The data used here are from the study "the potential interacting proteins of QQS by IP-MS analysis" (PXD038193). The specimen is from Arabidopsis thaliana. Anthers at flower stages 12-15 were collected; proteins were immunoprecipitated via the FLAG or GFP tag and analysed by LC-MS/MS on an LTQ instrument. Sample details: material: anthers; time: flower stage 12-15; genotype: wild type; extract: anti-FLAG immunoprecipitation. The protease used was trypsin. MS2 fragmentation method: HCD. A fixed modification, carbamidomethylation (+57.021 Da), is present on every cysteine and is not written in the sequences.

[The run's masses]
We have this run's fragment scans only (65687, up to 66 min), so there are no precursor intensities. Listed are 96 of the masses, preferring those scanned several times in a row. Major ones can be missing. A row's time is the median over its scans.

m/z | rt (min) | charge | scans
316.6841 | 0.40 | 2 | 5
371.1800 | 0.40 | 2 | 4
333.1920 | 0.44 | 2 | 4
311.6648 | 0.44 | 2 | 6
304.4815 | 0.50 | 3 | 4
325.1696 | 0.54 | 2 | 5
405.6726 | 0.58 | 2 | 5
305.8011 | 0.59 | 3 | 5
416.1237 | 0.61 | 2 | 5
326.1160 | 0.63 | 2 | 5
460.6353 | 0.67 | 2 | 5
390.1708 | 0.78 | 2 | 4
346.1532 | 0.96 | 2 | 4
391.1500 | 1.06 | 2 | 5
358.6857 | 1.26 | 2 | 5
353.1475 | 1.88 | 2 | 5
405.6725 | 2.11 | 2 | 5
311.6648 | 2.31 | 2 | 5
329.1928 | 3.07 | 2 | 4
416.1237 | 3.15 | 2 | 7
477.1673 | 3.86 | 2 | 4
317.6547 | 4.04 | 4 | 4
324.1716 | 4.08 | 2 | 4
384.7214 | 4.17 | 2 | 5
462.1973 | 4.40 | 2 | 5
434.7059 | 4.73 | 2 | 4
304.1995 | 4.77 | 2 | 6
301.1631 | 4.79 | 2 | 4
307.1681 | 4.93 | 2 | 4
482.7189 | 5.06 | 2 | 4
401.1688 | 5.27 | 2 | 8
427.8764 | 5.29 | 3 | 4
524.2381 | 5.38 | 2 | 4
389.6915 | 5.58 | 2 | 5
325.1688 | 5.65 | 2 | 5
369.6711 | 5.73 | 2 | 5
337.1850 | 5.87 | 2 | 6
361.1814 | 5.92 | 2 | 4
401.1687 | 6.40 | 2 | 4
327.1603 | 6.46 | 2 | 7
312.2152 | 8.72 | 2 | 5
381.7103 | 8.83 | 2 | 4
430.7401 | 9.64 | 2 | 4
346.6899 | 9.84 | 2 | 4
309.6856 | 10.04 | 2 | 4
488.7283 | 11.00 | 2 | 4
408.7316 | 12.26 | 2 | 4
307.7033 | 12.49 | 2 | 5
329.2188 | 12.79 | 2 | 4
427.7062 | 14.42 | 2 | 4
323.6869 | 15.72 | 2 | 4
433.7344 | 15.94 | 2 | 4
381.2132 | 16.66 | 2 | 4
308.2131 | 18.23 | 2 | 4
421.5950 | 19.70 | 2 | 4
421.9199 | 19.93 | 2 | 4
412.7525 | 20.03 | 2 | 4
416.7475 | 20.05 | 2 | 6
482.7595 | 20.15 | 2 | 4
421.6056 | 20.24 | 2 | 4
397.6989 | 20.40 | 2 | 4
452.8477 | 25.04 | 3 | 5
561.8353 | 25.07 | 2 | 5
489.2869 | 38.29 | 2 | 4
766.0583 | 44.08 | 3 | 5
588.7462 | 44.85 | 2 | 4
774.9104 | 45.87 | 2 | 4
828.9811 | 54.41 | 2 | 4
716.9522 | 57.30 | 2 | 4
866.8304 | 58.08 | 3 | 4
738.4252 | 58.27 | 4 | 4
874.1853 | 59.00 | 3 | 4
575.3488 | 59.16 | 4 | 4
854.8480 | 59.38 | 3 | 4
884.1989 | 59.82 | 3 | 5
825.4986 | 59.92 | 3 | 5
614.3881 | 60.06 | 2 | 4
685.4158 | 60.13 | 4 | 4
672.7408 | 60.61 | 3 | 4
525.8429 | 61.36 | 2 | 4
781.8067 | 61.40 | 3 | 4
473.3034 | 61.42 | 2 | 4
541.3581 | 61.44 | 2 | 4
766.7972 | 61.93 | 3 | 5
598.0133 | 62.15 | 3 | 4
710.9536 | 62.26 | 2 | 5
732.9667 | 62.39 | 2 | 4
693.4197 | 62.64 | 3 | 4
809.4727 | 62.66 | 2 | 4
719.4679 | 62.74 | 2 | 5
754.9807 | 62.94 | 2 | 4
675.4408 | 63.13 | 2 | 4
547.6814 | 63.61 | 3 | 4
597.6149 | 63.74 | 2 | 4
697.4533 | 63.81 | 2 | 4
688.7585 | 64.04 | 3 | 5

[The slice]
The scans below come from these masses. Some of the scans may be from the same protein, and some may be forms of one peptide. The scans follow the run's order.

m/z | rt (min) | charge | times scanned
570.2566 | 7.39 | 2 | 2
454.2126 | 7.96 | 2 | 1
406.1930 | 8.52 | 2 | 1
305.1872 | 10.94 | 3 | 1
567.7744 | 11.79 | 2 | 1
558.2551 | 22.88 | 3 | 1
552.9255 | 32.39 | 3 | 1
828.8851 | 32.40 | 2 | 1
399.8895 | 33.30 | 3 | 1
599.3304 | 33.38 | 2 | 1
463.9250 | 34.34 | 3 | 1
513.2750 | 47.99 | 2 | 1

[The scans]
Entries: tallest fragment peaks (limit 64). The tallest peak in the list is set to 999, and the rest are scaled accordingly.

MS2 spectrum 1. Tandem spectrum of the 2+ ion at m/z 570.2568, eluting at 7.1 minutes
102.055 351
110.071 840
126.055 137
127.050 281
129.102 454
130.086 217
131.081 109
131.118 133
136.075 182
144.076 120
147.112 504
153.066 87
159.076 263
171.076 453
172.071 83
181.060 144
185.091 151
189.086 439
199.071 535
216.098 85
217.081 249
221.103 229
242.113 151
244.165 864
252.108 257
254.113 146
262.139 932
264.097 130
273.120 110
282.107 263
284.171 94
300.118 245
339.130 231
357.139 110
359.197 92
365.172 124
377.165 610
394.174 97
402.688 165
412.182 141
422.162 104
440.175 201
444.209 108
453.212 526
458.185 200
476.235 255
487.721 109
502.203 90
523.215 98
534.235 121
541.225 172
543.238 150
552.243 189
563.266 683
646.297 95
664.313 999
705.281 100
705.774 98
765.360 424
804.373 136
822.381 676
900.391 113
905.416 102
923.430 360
Rank 1: ESTGTTSVDDK
Confidence in the match: near certain
Source protein: DNA repair RAD52-like protein 1, mitochondrial (RAD52-1, Q9FVV7)
Peak labels: 664.313: y6, 262.139: y2, 563.266: y5, 822.381: y8, 377.165: y3, 199.071: b2-H2O, 453.212: y9-H2O²⁺, 147.112: y1, 129.102: y1-H2O, 189.086: a2, 765.360: y7, 923.430: y9, 102.055: a1, 159.076: internal TG, 476.235: y4, 217.081: b2, 300.118: b3-H2O, 130.086: y1-NH3, 458.185: b5-H2O, 402.688: y8-H2O²⁺, 804.373: y8-H2O, 357.139: b4-H2O, 131.081: internal TG-CO, 905.416: y9-H2O, 646.297: y6-H2O

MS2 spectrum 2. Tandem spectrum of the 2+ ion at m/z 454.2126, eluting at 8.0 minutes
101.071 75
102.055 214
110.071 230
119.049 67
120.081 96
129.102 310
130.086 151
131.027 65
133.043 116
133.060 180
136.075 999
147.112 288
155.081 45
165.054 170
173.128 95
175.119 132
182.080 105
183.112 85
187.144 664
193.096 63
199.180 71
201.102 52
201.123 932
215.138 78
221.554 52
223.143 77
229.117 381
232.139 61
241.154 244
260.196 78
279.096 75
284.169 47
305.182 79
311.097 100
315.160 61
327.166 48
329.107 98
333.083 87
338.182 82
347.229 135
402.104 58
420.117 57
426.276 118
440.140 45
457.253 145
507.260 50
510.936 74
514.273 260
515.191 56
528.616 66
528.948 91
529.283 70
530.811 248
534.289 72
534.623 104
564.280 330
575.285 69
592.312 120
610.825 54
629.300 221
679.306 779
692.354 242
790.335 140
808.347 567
Rank 1: VEDGCSIK
Confidence in the match: near certain
Source protein: DNA repair RAD52-like protein 1, mitochondrial (RAD52-1, Q9FVV7)
Peak labels: 201.123: a2, 679.306: y6, 808.347: y7, 229.117: b2, 564.280: y5, 129.102: y1-H2O, 147.112: y1, 102.055: E immonium, 130.086: y1-NH3, 790.335: y7-H2O, 347.229: y3, 133.043: C(cam) immonium, 333.083: internal DGC, 260.196: y2, 420.117: internal DGCS, 507.260: y4

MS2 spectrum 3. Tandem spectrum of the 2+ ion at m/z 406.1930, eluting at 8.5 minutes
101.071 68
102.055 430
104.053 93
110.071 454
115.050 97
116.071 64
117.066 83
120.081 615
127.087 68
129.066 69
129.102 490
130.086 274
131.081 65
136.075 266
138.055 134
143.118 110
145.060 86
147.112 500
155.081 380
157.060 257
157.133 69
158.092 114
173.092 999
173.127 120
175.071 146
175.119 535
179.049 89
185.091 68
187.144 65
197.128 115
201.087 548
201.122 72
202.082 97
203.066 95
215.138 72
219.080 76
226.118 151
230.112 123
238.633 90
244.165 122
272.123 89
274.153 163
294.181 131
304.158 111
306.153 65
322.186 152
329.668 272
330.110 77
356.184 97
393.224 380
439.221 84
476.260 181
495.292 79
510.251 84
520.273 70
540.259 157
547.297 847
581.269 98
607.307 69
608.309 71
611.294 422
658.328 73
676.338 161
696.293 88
Rank 1: AEAM[Oxidation]AFR
Confidence in the match: near certain
Source protein: DNA repair RAD52-like protein 1, mitochondrial (RAD52-1, Q9FVV7)
Peak labels: 173.092: a2, 547.297: y5-CH4SO, 120.081: F immonium, 201.087: b2, 175.119: y1, 102.055: E immonium, 611.294: y5, 393.224: y3, 476.260: y4-CH4SO, 274.153: y5-CH4SO²⁺, 676.338: y6-CH4SO, 540.259: y4, 322.186: y2, 158.092: y1-NH3, 104.053: M immonium, 272.123: b3, 306.153: y5²⁺

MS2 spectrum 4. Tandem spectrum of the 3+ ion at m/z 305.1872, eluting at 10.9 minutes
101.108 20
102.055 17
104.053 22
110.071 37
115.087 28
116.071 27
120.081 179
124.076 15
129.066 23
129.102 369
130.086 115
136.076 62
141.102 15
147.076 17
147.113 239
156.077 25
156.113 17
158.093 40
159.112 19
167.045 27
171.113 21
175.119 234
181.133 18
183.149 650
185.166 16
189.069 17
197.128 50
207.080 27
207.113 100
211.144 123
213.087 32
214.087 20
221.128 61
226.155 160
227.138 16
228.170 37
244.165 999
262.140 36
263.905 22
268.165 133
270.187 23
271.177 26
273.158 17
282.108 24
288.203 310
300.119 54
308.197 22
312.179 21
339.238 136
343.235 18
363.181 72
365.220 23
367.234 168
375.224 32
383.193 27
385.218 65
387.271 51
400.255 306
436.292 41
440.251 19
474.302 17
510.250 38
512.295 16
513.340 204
Rank 1: KVPDSVIR
Confidence in the match: near certain
Source protein: DNA repair RAD52-like protein 1, mitochondrial (RAD52-1, Q9FVV7)
Peak labels: 288.203: y2, 175.119: y1, 211.144: b2-NH3, 387.271: y3, 158.093: y1-NH3, 228.170: b2, 271.177: y2-NH3, 308.197: b3-NH3, 101.108: a1, 440.251: b4, 474.302: y4

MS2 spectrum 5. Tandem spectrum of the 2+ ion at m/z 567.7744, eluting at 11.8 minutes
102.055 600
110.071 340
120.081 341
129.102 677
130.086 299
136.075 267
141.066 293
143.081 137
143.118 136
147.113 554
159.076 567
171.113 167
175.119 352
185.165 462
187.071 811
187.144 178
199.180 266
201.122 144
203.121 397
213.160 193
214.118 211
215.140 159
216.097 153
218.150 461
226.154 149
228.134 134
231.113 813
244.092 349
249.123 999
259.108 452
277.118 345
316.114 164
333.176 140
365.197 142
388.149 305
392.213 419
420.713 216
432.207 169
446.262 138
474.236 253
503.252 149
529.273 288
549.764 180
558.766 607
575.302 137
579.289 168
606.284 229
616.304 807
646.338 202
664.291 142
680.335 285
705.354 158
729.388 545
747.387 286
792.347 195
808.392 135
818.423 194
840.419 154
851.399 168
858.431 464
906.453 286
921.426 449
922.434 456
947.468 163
Rank 1: EFELSHSGTK
Confidence in the match: near certain
Source protein: Histone deacetylase HDT2 (HDT2, Q56WH4)
Peak labels: 249.123: a2, 616.304: y6, 129.102: y1-H2O, 558.766: parent-H2O²⁺, 102.055: a1, 159.076: internal GT, 147.113: y1, 729.388: y7, 858.431: y8, 259.108: b2-H2O, 392.213: y4, 277.118: b2, 120.081: F immonium, 110.071: H immonium, 388.149: b3-H2O, 130.086: y1-NH3, 141.066: internal GT-H2O, 529.273: y5, 420.713: y8-H2O²⁺, 840.419: y8-H2O, 503.252: y9²⁺, 201.122: internal LS, 365.197: y7²⁺

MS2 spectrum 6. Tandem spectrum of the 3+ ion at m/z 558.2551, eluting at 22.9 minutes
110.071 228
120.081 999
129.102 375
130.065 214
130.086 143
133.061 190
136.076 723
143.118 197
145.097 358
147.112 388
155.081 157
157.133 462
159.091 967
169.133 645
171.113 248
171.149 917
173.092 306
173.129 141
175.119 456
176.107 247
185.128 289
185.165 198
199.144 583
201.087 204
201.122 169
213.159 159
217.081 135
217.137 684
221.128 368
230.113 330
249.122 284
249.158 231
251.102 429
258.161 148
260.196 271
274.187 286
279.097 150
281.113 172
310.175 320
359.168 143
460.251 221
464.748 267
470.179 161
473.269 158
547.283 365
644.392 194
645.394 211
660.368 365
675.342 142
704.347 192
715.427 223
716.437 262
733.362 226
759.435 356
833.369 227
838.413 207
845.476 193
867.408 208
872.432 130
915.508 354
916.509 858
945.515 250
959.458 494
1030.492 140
Rank 1: IMNM[Oxidation]HAPEWSGEVR
Confidence in the match: likely
Next best: IM[Oxidation]NMHAPEWSGEVR (long shot)
Source protein: DNA repair RAD52-like protein 1, mitochondrial (RAD52-1, Q9FVV7)
Peak labels (top candidate): 159.091: W immonium, 217.137: a2, 959.458: y8, 175.119: y1, 547.283: y5, 274.187: y2, 110.071: H immonium, 733.362: y6, 460.251: y4, 470.179: internal NM[Oxidation]HA, 1030.492: y9

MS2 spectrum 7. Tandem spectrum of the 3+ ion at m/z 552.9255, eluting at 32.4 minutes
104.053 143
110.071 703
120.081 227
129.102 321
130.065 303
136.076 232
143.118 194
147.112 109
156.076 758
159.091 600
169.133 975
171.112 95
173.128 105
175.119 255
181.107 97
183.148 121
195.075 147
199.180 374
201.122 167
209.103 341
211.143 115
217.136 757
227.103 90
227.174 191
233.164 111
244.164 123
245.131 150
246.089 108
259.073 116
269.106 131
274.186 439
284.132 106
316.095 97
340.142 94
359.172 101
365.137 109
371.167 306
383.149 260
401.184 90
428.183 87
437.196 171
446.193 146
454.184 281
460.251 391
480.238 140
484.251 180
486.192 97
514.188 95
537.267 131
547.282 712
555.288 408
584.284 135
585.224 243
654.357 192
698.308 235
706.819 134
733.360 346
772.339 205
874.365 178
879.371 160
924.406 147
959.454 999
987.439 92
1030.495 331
Rank 1: IMNMHAPEWSGEVR
Confidence in the match: near certain
Source protein: DNA repair RAD52-like protein 1, mitochondrial (RAD52-1, Q9FVV7)
Peak labels: 959.454: y8, 217.136: a2, 547.282: y5, 110.071: H immonium, 159.091: W immonium, 274.186: y2, 460.251: y4, 733.360: y6, 209.103: internal HA, 1030.495: y9, 454.184: internal NMHA, 383.149: internal NMH, 175.119: y1, 698.308: b6, 772.339: y13²⁺, 437.196: internal MHAP, 245.131: b2, 924.406: b8, 104.053: M immonium, 584.284: y10²⁺, 706.819: y12²⁺, 269.106: internal MH, 246.089: internal MN, 359.172: b3, 181.107: internal HA-CO, 514.188: internal MNMH, 340.142: internal MHA, 227.103: internal PE

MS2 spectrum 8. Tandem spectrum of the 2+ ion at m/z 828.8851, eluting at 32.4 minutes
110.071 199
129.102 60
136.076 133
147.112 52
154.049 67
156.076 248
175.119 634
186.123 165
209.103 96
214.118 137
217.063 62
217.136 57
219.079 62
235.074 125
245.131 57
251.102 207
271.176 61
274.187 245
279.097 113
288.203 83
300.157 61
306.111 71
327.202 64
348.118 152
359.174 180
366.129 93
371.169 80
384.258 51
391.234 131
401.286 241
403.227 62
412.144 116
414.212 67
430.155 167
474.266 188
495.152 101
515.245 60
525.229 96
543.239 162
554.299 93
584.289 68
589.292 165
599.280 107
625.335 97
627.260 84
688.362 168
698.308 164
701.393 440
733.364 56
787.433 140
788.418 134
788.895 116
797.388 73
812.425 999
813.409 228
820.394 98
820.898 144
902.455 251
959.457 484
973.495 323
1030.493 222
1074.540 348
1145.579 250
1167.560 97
Same neutral mass as scan 7, at another charge and at about the same time. The peaks in common include scan 7's b2, b3, b6, y1, y2, y6, y8 and y9.
Rank 1: IMNMHAPEWSGEVR
Confidence in the match: near certain
Source protein: DNA repair RAD52-like protein 1, mitochondrial (RAD52-1, Q9FVV7)
Peak labels: 175.119: y1, 959.457: y8, 274.187: y2, 1030.493: y9, 110.071: H immonium, 359.174: b3, 698.308: b6, 1167.560: y10, 403.227: y3, 217.136: a2, 245.131: b2, 733.364: y6

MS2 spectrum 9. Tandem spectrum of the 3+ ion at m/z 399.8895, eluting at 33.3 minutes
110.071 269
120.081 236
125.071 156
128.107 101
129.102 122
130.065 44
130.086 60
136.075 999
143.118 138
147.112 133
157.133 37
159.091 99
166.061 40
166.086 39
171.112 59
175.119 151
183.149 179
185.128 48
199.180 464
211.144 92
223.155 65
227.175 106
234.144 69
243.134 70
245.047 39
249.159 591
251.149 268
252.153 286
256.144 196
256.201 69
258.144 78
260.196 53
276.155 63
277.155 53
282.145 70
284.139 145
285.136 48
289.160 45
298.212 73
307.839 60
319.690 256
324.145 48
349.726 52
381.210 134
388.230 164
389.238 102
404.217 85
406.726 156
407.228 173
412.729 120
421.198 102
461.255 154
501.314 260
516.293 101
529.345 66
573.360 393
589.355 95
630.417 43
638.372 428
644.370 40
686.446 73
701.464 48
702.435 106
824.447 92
Rank 1: YIPWHIVNR
Confidence in the match: near certain
Source protein: DNA repair RAD52-like protein 1, mitochondrial (RAD52-1, Q9FVV7)
Peak labels: 136.075: Y immonium, 249.159: a2, 638.372: y5, 110.071: H immonium, 251.149: internal HI, 501.314: y4, 319.690: y5²⁺, 256.144: internal PW-CO, 183.149: internal IP-CO, 388.230: y3, 461.255: y7²⁺, 175.119: y1, 284.139: internal PW, 412.729: y6²⁺, 421.198: internal PWH, 159.091: W immonium, 824.447: y6, 211.144: internal IP, 404.217: y6-NH3²⁺, 223.155: internal HI-CO, 307.839: y7³⁺, 277.155: b2, 324.145: internal WH, 289.160: y2

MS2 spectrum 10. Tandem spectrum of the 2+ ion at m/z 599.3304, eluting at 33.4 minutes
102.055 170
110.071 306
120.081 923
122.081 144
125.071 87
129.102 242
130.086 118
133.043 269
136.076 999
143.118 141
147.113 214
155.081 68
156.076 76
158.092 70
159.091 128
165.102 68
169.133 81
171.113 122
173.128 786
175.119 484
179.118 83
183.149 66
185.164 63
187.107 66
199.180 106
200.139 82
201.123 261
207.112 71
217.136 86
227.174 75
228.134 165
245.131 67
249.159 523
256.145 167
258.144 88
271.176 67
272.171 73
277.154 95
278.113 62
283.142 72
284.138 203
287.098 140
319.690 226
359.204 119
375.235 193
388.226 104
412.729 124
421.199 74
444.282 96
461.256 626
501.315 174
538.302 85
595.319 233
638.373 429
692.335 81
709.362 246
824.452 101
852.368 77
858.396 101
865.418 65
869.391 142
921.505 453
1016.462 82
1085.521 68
Same neutral mass as scan 9, at another charge and at about the same time. The peaks in common include that scan's y1, y3, y4, y5, y5²⁺, y6, y6²⁺ and y7²⁺.
Rank 1: YIPWHIVNR
Confidence in the match: near certain
Source protein: DNA repair RAD52-like protein 1, mitochondrial (RAD52-1, Q9FVV7)
Peak labels: 136.076: Y immonium, 461.256: y7²⁺, 249.159: a2, 175.119: y1, 921.505: y7, 638.373: y5, 110.071: H immonium, 319.690: y5²⁺, 284.138: internal PW, 501.315: y4, 256.145: internal PW-CO, 159.091: W immonium, 412.729: y6²⁺, 388.226: y3, 824.452: y6, 277.154: b2, 421.199: internal PWH, 158.092: y1-NH3

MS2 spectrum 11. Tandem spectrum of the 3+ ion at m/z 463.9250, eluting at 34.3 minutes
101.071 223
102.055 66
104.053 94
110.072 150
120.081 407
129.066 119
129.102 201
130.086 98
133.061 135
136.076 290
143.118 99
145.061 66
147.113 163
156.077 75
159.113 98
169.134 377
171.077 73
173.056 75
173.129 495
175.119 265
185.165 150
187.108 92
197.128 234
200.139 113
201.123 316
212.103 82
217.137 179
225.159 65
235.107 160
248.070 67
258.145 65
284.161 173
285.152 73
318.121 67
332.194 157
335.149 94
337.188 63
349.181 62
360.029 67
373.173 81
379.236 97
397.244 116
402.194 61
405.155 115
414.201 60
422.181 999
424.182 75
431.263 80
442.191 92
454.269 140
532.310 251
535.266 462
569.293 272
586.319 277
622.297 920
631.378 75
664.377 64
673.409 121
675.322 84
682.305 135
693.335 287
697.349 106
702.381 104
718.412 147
Rank 1: SGESVVLSVTVGGAK
Confidence in the match: very likely
Source protein: Histone deacetylase HDT2 (HDT2, Q56WH4)
Peak labels: 201.123: y2-NH3, 532.310: y6, 129.102: y1-H2O, 147.113: y1, 332.194: y4, 718.412: y8, 200.139: y2-H2O, 130.086: y1-NH3, 442.191: b5-H2O, 431.263: y5, 631.378: y7, 145.061: b2, 102.055: E immonium, 258.145: y3-NH3

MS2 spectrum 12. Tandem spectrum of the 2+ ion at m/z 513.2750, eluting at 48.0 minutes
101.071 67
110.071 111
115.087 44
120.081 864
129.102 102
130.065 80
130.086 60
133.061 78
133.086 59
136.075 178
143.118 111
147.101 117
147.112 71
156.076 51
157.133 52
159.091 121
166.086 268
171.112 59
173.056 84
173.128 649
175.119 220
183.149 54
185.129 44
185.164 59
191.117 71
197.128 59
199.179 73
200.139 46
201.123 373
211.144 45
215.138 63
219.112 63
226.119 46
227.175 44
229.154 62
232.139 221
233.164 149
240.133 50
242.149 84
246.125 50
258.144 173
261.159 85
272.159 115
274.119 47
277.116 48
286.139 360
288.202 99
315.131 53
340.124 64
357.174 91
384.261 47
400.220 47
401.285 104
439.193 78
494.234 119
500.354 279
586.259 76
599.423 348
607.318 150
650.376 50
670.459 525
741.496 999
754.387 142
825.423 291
Rank 1: SIAFLFDGR
Confidence in the match: near certain
Source protein: Small ubiquitin-related modifier 1 (SUMO1, P55852) (or a close relative)
Peak labels: 120.081: F immonium, 173.128: a2, 201.123: b2, 825.423: y7, 232.139: y2, 175.119: y1, 607.318: y5, 754.387: y6, 494.234: y4, 272.159: b3

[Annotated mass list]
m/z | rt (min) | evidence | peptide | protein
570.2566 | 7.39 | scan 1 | ESTGTTSVDDK | RAD52-1
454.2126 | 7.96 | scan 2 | VEDGCSIK | RAD52-1
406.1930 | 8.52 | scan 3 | AEAM[Oxidation]AFR | RAD52-1
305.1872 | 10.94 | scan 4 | KVPDSVIR | RAD52-1
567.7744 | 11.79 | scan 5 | EFELSHSGTK | HDT2
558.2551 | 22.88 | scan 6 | IMNM[Oxidation]HAPEWSGEVR (site uncertain) | RAD52-1
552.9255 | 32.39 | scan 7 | IMNMHAPEWSGEVR | RAD52-1
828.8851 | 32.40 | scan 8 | IMNMHAPEWSGEVR | RAD52-1
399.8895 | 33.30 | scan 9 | YIPWHIVNR | RAD52-1
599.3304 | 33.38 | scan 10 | YIPWHIVNR | RAD52-1
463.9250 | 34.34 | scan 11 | SGESVVLSVTVGGAK | HDT2
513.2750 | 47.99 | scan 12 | SIAFLFDGR | SUMO1 (or a close relative)

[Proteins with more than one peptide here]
- Scans 1, 2, 3, 4, 6, 7, 8, 9 and 10: 6 peptides of DNA repair RAD52-like protein 1, mitochondrial (RAD52-1, Q9FVV7). These scans cover residues 64-71, 74-104, 133-143 and 152-158 of its 176 residues.
- Scans 5 and 11: 2 peptides of Histone deacetylase HDT2 (HDT2, Q56WH4). These scans cover residues 37-51 and 74-83 of its 306 residues.